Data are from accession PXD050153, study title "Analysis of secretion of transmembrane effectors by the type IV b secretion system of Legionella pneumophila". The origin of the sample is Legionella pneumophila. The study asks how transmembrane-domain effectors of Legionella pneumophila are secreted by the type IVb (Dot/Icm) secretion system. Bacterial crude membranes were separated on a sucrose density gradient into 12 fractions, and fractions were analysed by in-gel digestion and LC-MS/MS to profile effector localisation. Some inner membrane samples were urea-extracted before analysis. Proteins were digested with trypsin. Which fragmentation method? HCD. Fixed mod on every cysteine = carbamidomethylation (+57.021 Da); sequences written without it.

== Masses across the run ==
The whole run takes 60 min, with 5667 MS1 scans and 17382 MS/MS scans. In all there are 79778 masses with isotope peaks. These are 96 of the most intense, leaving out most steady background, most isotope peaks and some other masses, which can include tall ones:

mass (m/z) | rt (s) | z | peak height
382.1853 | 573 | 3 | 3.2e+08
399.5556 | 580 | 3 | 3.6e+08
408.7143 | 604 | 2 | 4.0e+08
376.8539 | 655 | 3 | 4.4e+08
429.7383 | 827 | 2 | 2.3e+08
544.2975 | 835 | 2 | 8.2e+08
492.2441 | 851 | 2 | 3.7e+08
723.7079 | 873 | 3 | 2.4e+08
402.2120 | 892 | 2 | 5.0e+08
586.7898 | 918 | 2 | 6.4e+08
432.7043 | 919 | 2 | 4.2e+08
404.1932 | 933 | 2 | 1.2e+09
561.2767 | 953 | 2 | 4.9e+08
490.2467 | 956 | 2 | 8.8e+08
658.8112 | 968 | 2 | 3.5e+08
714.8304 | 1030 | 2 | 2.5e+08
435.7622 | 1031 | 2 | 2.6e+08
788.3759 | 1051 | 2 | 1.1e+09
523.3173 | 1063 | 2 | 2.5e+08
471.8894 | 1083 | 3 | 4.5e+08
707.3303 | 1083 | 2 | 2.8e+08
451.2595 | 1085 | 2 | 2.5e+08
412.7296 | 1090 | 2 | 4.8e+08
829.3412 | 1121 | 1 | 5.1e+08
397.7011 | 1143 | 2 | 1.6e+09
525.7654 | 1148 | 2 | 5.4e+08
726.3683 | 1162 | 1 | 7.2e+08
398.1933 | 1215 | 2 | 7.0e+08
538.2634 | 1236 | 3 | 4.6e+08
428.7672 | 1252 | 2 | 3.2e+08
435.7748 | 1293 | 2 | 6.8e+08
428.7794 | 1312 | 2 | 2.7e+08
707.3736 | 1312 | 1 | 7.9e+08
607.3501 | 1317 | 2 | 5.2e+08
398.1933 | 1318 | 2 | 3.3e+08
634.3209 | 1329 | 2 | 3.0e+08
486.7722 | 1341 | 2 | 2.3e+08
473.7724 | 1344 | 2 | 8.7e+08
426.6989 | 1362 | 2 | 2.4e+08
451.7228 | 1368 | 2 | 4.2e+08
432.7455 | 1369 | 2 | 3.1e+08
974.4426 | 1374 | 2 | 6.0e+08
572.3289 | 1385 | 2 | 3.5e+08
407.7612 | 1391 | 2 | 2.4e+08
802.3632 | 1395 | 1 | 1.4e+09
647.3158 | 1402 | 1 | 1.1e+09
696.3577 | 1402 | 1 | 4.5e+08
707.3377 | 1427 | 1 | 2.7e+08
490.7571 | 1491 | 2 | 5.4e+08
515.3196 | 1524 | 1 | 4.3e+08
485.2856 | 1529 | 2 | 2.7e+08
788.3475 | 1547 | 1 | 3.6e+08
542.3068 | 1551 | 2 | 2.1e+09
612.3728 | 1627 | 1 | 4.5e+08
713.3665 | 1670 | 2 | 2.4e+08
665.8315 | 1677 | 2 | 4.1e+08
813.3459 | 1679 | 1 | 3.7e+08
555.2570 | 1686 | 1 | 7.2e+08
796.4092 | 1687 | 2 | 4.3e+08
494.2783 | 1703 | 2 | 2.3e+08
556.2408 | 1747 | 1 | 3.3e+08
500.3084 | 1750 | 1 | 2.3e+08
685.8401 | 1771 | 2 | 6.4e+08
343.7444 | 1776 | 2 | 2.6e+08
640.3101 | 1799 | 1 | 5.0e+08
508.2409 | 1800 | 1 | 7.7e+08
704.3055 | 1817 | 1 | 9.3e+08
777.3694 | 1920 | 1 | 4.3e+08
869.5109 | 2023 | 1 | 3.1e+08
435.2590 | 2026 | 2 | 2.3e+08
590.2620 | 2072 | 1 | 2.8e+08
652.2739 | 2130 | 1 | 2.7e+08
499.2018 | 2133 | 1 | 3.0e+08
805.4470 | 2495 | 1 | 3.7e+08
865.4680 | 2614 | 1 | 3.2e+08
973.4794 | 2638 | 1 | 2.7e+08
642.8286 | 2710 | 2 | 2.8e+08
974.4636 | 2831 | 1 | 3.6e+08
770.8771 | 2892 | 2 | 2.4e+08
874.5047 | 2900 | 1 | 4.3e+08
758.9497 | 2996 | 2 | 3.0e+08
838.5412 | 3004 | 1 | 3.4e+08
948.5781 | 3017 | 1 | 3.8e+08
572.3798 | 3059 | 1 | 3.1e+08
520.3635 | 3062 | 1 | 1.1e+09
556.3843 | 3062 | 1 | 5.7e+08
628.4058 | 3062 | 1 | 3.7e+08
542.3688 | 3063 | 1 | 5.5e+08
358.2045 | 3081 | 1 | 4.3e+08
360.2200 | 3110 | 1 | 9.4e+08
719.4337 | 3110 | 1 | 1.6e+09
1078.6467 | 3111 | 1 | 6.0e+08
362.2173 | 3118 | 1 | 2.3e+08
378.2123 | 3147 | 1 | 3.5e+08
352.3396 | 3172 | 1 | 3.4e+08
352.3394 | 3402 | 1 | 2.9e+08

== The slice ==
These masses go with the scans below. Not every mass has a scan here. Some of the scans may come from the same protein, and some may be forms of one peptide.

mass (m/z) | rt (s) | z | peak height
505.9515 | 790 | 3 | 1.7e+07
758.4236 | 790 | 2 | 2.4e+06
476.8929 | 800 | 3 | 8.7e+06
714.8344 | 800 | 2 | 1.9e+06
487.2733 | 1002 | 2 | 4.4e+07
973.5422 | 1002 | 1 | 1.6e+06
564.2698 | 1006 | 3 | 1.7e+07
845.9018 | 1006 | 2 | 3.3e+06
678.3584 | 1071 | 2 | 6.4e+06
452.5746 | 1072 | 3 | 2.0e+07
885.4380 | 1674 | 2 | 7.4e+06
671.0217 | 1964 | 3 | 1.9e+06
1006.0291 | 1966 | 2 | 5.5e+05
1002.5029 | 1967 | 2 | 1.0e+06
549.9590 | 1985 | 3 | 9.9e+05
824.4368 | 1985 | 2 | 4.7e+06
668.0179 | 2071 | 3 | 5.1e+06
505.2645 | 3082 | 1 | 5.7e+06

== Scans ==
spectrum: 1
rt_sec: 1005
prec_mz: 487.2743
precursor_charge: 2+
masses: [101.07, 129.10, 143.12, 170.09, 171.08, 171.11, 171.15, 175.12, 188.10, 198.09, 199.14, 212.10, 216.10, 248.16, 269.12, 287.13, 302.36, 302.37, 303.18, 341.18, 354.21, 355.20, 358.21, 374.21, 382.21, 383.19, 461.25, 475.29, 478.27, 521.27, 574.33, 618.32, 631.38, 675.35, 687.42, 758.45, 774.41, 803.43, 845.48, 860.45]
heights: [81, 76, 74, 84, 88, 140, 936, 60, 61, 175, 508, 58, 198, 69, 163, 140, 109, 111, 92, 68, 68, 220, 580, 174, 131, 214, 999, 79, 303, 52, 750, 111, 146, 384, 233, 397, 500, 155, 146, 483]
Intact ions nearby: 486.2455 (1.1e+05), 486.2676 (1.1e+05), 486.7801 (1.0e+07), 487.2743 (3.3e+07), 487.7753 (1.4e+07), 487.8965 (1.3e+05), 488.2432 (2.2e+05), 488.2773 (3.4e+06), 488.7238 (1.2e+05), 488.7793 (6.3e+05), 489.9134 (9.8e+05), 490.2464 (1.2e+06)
Assignments:
m/z 175.12: y1
m/z 303.18: y3
m/z 374.21: y4
m/z 461.25: y5
m/z 574.33: y6
m/z 687.42: y7
m/z 758.45: y8
m/z 845.48: y9
m/z 216.10: b2
m/z 287.13: b3
m/z 198.09: b2-H2O
m/z 269.12: b3-H2O
m/z 382.21: b4-H2O
m/z 383.19: b4-NH3
m/z 101.07: a1
m/z 188.10: a2
m/z 478.27: parent-H2O^2+
Candidate peptides:
- QSALISAAGR	0.99
Protein: Lipoprotein (lpg2995, Q5ZR88)

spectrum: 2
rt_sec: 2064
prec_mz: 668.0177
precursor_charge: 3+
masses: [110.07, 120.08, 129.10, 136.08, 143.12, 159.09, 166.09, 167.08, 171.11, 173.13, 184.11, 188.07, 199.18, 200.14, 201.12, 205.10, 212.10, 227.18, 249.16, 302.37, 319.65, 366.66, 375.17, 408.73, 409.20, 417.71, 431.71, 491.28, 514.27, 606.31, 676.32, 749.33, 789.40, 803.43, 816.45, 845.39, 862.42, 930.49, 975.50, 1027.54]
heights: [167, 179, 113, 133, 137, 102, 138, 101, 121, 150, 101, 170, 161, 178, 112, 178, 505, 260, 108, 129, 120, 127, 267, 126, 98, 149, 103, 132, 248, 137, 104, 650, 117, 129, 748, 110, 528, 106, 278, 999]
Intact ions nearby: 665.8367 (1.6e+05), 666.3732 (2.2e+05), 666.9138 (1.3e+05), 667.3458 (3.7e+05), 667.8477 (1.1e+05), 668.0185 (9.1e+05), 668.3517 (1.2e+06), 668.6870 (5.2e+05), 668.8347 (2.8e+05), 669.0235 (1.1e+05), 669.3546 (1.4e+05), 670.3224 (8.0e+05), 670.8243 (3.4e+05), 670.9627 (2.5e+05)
Assignments:
m/z 491.28: y5
m/z 606.31: y6
m/z 816.45: y8
m/z 408.73: y8^2+
m/z 930.49: y9
m/z 1027.54: y10
m/z 514.27: y10^2+
m/z 749.33: b7
m/z 375.17: b7^2+
m/z 862.42: b8
m/z 431.71: b8^2+
m/z 975.50: b9
m/z 129.10: y1-H2O
m/z 366.66: b7-NH3^2+
m/z 845.39: b8-NH3
m/z 173.13: int(SI-CO)
m/z 184.11: int(PN-CO)
m/z 199.18: int(IL-CO)
m/z 201.12: int(SI)
m/z 212.10: int(PN)
m/z 227.18: int(IL)
m/z 110.07: immonium H
Candidate peptides:
- SNHPANQILPNPLDSISGK	0.90
Protein: Lipoprotein (lpg2995, Q5ZR88)

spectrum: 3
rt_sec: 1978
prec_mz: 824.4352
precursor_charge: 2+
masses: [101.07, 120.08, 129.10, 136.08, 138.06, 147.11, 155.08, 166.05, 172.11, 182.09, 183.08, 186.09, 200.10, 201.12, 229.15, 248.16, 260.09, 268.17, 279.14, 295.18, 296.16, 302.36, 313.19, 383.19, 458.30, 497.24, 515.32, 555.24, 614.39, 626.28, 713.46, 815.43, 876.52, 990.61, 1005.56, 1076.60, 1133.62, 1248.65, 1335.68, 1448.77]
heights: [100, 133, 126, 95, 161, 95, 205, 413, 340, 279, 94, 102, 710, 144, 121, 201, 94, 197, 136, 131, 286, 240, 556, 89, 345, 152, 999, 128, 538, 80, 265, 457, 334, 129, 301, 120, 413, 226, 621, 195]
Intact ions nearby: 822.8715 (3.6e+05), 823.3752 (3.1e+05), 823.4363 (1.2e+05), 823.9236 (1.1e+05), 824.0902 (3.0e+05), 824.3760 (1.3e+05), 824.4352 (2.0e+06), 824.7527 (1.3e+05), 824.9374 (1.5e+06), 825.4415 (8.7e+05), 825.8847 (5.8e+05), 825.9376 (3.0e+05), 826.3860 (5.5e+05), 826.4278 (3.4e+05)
Assignments:
m/z 147.11: y1
m/z 248.16: y2
m/z 458.30: y4
m/z 515.32: y5
m/z 614.39: y6
m/z 713.46: y7
m/z 876.52: y8
m/z 1005.56: y9
m/z 1076.60: y10
m/z 1133.62: y11
m/z 1248.65: y12
m/z 1335.68: y13
m/z 1448.77: y14
m/z 200.10: b2
m/z 313.19: b3
m/z 129.10: y1-H2O
m/z 182.09: b2-H2O
m/z 183.08: b2-NH3
m/z 295.18: b3-H2O
m/z 296.16: b3-NH3
m/z 383.19: b4-NH3
m/z 497.24: b5-H2O
m/z 555.24: b6-NH3
m/z 626.28: b7-NH3
m/z 101.07: a1
m/z 172.11: a2
m/z 815.43: parent-H2O^2+
m/z 155.08: int(GP)
m/z 201.12: int(IS)
m/z 260.09: int(SDG)
m/z 268.17: int(GPL)
m/z 136.08: immonium Y
Candidate peptides:
- QAISDGAEYVVGPLTK	0.99
Protein: Lipoprotein (lpg2995, Q5ZR88)

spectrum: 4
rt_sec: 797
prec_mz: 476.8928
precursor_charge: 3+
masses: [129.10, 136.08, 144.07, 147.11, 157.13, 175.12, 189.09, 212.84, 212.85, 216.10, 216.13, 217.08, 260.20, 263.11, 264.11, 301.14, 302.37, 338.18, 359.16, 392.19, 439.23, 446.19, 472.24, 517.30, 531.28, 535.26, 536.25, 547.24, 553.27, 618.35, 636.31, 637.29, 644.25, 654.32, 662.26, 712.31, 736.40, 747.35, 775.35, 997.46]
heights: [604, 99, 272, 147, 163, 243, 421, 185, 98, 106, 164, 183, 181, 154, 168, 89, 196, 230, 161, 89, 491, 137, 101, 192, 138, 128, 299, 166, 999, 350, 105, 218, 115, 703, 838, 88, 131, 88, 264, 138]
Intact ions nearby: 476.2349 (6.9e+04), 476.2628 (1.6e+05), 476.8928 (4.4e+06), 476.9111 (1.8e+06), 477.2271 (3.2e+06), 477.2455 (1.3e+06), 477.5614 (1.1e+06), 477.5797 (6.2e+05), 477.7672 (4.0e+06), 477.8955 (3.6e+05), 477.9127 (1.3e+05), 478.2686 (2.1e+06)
Assignments:
m/z 175.12: y1
m/z 338.18: y2
m/z 439.23: y3
m/z 553.27: y4
m/z 654.32: y5
m/z 997.46: y8
m/z 217.08: b2
m/z 547.24: b5
m/z 662.26: b6
m/z 775.35: b7
m/z 535.26: y4-H2O
m/z 536.25: y4-NH3
m/z 636.31: y5-H2O
m/z 637.29: y5-NH3
m/z 644.25: b6-H2O
m/z 189.09: a2
m/z 747.35: a7
m/z 216.10: int(TN)
m/z 216.13: int(SK)
m/z 359.16: int(KDD)
m/z 446.19: int(SKDD)
m/z 472.24: int(KDDI)
m/z 136.08: immonium Y
Candidate peptides:
- DTSKDDITNTYR	0.99
Protein: Lipoprotein (lpg2995, Q5ZR88)

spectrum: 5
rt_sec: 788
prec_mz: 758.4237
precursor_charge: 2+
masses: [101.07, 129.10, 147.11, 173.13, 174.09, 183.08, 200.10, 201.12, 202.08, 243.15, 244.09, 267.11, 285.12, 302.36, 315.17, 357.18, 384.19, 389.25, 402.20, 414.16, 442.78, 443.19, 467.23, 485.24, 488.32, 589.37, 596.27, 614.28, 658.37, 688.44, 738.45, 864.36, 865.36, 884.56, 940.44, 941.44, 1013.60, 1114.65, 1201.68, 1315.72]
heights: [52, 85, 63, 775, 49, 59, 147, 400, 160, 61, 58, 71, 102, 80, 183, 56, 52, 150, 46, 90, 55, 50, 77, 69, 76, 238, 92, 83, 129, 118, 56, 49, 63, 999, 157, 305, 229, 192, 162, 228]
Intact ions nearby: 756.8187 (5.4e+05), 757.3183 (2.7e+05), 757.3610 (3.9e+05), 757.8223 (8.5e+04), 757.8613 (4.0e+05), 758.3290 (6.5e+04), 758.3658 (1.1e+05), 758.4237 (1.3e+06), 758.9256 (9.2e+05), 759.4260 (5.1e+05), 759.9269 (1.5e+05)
Assignments:
m/z 147.11: y1
m/z 389.25: y3
m/z 488.32: y4
m/z 589.37: y5
m/z 688.44: y6
m/z 884.56: y8
m/z 442.78: y8^2+
m/z 1013.60: y9
m/z 1114.65: y10
m/z 1201.68: y11
m/z 1315.72: y12
m/z 658.37: y12^2+
m/z 201.12: b2
m/z 315.17: b3
m/z 402.20: b4
m/z 129.10: y1-H2O
m/z 384.19: b4-H2O
m/z 485.24: b5-H2O
m/z 614.28: b6-H2O
m/z 173.13: a2
m/z 174.09: int(NS-CO)
m/z 202.08: int(NS)
m/z 243.15: int(NK)
Candidate peptides:
- TVNSTEPVVTVNKK	0.99
Protein: Lipoprotein (lpg2995, Q5ZR88)

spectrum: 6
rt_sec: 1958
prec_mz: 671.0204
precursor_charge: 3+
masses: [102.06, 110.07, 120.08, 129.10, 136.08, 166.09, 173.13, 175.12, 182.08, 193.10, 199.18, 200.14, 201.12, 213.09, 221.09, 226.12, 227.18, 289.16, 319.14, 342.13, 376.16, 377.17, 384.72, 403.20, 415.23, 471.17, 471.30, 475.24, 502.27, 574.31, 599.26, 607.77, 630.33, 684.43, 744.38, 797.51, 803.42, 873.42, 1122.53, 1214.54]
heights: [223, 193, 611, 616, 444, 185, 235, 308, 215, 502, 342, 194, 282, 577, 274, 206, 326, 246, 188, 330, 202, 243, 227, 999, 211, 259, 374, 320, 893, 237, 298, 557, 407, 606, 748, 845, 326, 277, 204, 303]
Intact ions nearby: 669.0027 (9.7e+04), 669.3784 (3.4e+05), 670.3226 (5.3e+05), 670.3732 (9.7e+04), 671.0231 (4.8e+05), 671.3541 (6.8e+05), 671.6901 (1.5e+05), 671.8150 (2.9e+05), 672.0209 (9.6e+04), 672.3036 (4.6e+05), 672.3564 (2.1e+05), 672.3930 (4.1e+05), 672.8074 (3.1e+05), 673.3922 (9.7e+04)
Assignments:
m/z 175.12: y1
m/z 289.16: y2
m/z 403.20: y3
m/z 502.27: y4
m/z 630.33: y5
m/z 744.38: y6
m/z 873.42: y7
m/z 1214.54: y10
m/z 607.77: y10^2+
m/z 684.43: b6
m/z 797.51: b7
m/z 599.26: y10-NH3^2+
m/z 173.13: int(SL-CO)
m/z 199.18: int(LL-CO)
m/z 201.12: int(SL)
m/z 213.09: int(PD)
m/z 227.18: int(LL)
m/z 342.13: int(PDE)
m/z 471.17: int(PDEE)
m/z 102.06: immonium E
Candidate peptides:
- IKLESLLPDEENQVNNR	0.98
Protein: Lipoprotein (lpg2995, Q5ZR88)

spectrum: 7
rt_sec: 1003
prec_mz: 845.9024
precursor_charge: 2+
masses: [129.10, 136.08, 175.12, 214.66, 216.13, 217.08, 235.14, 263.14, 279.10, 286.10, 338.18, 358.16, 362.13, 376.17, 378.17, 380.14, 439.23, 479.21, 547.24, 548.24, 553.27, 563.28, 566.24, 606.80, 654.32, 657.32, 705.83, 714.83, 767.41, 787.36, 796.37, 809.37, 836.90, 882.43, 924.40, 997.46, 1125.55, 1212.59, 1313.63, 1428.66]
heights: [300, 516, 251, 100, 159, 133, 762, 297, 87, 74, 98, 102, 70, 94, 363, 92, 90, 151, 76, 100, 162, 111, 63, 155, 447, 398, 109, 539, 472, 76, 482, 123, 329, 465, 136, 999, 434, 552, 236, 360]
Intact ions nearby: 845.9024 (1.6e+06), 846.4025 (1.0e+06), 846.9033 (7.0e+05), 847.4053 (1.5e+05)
Against scan 4, this peptide measures about 262.13 Da heavier. Recurring here: scan 4's y1, y2, y3, y4, y5 and y8. Shifted by that mass: that scan's b2 to 479.21 (b4 here), b5 to 809.37 (b7 here), b6 to 924.40 (b8 here).
Assignments:
m/z 175.12: y1
m/z 338.18: y2
m/z 439.23: y3
m/z 553.27: y4
m/z 654.32: y5
m/z 767.41: y6
m/z 882.43: y7
m/z 997.46: y8
m/z 1125.55: y9
m/z 563.28: y9^2+
m/z 1212.59: y10
m/z 606.80: y10^2+
m/z 1313.63: y11
m/z 657.32: y11^2+
m/z 1428.66: y12
m/z 714.83: y12^2+
m/z 796.37: y13^2+
m/z 263.14: b2
m/z 378.17: b3
m/z 479.21: b4
m/z 566.24: b5
m/z 809.37: b7
m/z 924.40: b8
m/z 705.83: y12-H2O^2+
m/z 787.36: y13-H2O^2+
m/z 548.24: b5-H2O
m/z 235.14: a2
m/z 836.90: parent-H2O^2+
m/z 216.13: int(SK)
m/z 217.08: int(DT)
m/z 279.10: int(YD)
m/z 362.13: int(YDT-H2O)
m/z 380.14: int(YDT)
m/z 136.08: immonium Y
Candidate peptides:
- VYDTSKDDITNTYR	0.99
Protein: Lipoprotein (lpg2995, Q5ZR88)

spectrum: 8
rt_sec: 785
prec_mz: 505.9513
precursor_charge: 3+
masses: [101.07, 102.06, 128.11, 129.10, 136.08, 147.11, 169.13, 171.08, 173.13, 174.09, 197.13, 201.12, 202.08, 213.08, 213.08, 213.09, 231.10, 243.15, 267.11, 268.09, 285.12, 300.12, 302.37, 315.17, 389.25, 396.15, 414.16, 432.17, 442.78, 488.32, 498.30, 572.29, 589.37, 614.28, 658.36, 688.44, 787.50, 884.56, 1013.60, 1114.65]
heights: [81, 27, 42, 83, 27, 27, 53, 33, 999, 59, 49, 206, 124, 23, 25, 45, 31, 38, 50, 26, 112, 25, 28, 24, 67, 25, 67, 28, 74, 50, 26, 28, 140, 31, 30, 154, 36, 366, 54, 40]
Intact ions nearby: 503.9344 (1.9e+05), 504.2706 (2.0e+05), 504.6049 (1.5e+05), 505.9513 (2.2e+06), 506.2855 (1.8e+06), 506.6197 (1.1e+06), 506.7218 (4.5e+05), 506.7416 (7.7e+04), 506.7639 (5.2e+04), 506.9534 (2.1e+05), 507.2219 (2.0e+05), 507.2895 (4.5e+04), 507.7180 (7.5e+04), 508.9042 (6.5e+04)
Same neutral mass as scan 5, in a different charge state and at about the same time. Recurring here: that scan's y4, y5, y6, y8, y8^2+, y9, y10 and y12^2+.
Assignments:
m/z 147.11: y1
m/z 389.25: y3
m/z 488.32: y4
m/z 589.37: y5
m/z 688.44: y6
m/z 787.50: y7
m/z 884.56: y8
m/z 442.78: y8^2+
m/z 1013.60: y9
m/z 1114.65: y10
m/z 658.36: y12^2+
m/z 201.12: b2
m/z 315.17: b3
m/z 129.10: y1-H2O
m/z 498.30: y9-H2O^2+
m/z 614.28: b6-H2O
m/z 173.13: a2
m/z 169.13: int(PV-CO)
m/z 174.09: int(NS-CO)
m/z 197.13: int(PV)
m/z 202.08: int(NS)
m/z 213.09: int(TE-H2O)
m/z 231.10: int(TE)
m/z 243.15: int(NK)
m/z 432.17: int(NSTE)
m/z 102.06: immonium E
Candidate peptides:
- TVNSTEPVVTVNKK	0.99
Protein: Lipoprotein (lpg2995, Q5ZR88)

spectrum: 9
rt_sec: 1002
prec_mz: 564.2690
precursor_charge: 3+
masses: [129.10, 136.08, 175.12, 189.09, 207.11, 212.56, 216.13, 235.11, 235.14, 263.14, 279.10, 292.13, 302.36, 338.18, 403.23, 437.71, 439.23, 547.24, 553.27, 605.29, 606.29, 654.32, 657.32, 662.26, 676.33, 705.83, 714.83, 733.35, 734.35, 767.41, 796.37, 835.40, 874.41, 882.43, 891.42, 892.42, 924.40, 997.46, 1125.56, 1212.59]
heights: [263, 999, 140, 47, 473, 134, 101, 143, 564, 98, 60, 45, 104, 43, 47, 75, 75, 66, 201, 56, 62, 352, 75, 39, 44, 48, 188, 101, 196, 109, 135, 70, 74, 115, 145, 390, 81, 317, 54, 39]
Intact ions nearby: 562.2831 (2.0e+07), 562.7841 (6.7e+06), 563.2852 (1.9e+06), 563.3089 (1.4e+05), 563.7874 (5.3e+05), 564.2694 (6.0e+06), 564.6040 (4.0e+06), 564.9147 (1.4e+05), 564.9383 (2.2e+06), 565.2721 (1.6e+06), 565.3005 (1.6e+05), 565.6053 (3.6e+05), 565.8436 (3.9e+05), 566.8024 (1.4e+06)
The same neutral mass as scan 7, in a different charge state and at about the same time. The peaks in common include scan 7's y6, y7, y8, y9, y10, y11^2+, y12^2+ and y13^2+.
Assignments:
m/z 175.12: y1
m/z 338.18: y2
m/z 439.23: y3
m/z 553.27: y4
m/z 654.32: y5
m/z 767.41: y6
m/z 882.43: y7
m/z 997.46: y8
m/z 1125.56: y9
m/z 1212.59: y10
m/z 657.32: y11^2+
m/z 714.83: y12^2+
m/z 796.37: y13^2+
m/z 263.14: b2
m/z 924.40: b8
m/z 705.83: y12-H2O^2+
m/z 676.33: b6-H2O
m/z 235.14: a2
m/z 189.09: int(TS)
m/z 216.13: int(SK)
m/z 279.10: int(YD)
m/z 136.08: immonium Y
Candidate peptides:
- VYDTSKDDITNTYR	0.99
Protein: Lipoprotein (lpg2995, Q5ZR88)

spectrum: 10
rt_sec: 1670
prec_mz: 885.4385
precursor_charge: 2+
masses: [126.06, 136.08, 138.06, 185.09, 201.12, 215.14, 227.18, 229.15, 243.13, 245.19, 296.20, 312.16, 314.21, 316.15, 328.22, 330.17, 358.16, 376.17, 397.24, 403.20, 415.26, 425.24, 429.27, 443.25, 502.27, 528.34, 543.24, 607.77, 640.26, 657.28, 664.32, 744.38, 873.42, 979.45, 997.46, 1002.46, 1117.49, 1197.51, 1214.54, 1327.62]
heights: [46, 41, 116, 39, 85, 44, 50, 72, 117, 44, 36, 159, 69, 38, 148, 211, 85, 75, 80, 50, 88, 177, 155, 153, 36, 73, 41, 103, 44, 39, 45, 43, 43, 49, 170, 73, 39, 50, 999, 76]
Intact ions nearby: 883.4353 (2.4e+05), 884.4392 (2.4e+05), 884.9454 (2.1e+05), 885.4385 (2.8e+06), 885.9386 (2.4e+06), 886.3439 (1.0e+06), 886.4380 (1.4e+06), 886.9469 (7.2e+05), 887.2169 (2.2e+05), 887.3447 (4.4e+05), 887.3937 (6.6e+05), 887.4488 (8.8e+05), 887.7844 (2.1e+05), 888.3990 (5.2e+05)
Compared with scan 6, this peptide measures about 241.18 Da lighter. Recurring here: scan 6's y3, y4, y6, y7, y10 and y10^2+. Shifted by that mass: that scan's b6 to 443.25 (b4 here).
Assignments:
m/z 403.20: y3
m/z 502.27: y4
m/z 744.38: y6
m/z 873.42: y7
m/z 1002.46: y8
m/z 1117.49: y9
m/z 1214.54: y10
m/z 607.77: y10^2+
m/z 1327.62: y11
m/z 664.32: y11^2+
m/z 243.13: b2
m/z 330.17: b3
m/z 443.25: b4
m/z 1197.51: y10-NH3
m/z 312.16: b3-H2O
m/z 425.24: b4-H2O
m/z 215.14: a2
m/z 415.26: a4
m/z 201.12: int(SL)
m/z 227.18: int(LL)
m/z 296.20: int(SLL-H2O)
m/z 314.21: int(SLL)
Candidate peptides:
- LESLLPDEENQVNNR	0.99
Protein: Lipoprotein (lpg2995, Q5ZR88)

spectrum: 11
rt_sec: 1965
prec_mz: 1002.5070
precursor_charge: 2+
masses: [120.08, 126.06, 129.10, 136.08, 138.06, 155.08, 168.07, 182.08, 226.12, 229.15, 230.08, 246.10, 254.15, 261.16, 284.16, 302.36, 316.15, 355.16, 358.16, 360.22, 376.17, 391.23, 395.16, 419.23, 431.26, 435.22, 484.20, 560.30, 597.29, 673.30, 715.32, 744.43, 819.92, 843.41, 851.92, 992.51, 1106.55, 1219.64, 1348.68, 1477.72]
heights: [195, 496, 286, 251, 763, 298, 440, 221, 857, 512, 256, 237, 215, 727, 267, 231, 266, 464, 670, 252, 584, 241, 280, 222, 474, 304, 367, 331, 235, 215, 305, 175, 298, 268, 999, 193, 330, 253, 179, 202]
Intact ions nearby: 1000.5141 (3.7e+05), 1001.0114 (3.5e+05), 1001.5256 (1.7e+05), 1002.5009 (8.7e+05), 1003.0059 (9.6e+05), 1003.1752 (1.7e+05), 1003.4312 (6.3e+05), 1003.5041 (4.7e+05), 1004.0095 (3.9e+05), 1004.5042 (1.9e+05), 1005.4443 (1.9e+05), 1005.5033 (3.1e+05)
Assignments:
m/z 261.16: y2
m/z 360.22: y3
m/z 431.26: y4
m/z 560.30: y5
m/z 744.43: y7
m/z 992.51: y9
m/z 1106.55: y10
m/z 1219.64: y11
m/z 1348.68: y12
m/z 1477.72: y13
m/z 851.92: y15^2+
m/z 129.10: y1-H2O
m/z 819.92: y15-CH4SO^2+
m/z 843.41: y15-NH3^2+
m/z 284.16: b3-H2O
m/z 355.16: int(PQE)
m/z 484.20: int(PQEE)
m/z 597.29: int(PQEEL)
Candidate peptides:
- TSLPQEELNTM[Oxidation]ALEAVNK	0.99
Protein: Lipoprotein (lpg2995, Q5ZR88)

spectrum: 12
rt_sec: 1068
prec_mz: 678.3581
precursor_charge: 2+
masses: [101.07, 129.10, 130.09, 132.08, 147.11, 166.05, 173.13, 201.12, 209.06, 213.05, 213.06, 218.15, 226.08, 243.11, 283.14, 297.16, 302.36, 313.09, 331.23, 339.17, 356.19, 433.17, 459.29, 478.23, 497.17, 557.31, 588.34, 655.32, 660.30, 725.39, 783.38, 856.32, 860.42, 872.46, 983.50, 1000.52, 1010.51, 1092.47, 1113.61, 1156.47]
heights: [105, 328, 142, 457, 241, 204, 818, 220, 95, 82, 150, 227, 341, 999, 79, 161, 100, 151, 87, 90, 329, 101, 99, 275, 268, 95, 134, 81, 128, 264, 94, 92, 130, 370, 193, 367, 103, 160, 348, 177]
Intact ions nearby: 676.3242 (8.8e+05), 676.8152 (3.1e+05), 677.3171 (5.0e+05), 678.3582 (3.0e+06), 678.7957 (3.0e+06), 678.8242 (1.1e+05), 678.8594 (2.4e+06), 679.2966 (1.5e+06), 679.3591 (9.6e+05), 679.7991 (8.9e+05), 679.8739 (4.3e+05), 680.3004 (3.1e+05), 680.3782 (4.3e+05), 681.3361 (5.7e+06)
Assignments:
m/z 147.11: y1
m/z 218.15: y2
m/z 331.23: y3
m/z 459.29: y4
m/z 588.34: y5
m/z 725.39: y6
m/z 872.46: y7
m/z 1000.52: y8
m/z 1113.61: y9
m/z 557.31: y9^2+
m/z 243.11: b2
m/z 356.19: b3
m/z 129.10: y1-H2O
m/z 130.09: y1-NH3
m/z 201.12: y2-NH3
m/z 983.50: y8-NH3
m/z 226.08: b2-NH3
m/z 339.17: b3-NH3
m/z 101.07: immonium Q
Candidate peptides:
- NQIQFHEQLAK	0.99
Protein: Lipoprotein (lpg2995, Q5ZR88)

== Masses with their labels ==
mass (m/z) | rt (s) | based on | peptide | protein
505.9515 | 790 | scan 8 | TVNSTEPVVTVNKK | Lipoprotein (Q5ZR88)
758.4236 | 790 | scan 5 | TVNSTEPVVTVNKK | Lipoprotein (Q5ZR88)
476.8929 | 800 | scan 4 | DTSKDDITNTYR | Lipoprotein (Q5ZR88)
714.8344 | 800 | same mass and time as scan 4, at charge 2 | DTSKDDITNTYR | Lipoprotein (Q5ZR88)
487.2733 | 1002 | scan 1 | QSALISAAGR | Lipoprotein (Q5ZR88)
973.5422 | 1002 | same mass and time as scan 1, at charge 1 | QSALISAAGR | Lipoprotein (Q5ZR88)
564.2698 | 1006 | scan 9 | VYDTSKDDITNTYR | Lipoprotein (Q5ZR88)
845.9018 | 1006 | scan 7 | VYDTSKDDITNTYR | Lipoprotein (Q5ZR88)
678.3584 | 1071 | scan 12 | NQIQFHEQLAK | Lipoprotein (Q5ZR88)
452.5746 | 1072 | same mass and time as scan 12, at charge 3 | NQIQFHEQLAK | Lipoprotein (Q5ZR88)
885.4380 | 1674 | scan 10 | LESLLPDEENQVNNR | Lipoprotein (Q5ZR88)
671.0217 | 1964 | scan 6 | IKLESLLPDEENQVNNR | Lipoprotein (Q5ZR88)
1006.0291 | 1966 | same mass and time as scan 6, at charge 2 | IKLESLLPDEENQVNNR | Lipoprotein (Q5ZR88)
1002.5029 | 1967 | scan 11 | TSLPQEELNTM[Oxidation]ALEAVNK | Lipoprotein (Q5ZR88)
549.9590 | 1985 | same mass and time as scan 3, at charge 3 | QAISDGAEYVVGPLTK | Lipoprotein (Q5ZR88)
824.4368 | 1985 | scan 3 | QAISDGAEYVVGPLTK | Lipoprotein (Q5ZR88)
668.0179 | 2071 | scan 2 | SNHPANQILPNPLDSISGK | Lipoprotein (Q5ZR88)
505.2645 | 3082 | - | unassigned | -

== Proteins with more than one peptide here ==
- Scans 1, 2, 3, 4, 5, 6, 7, 8, 9, 10, 11 and 12: 10 peptides of Lipoprotein (lpg2995, Q5ZR88). These scans cover residues 26-39, 64-73, 135-145, 161-177, 185-202, 237-255 and 301-330 of its 603 residues.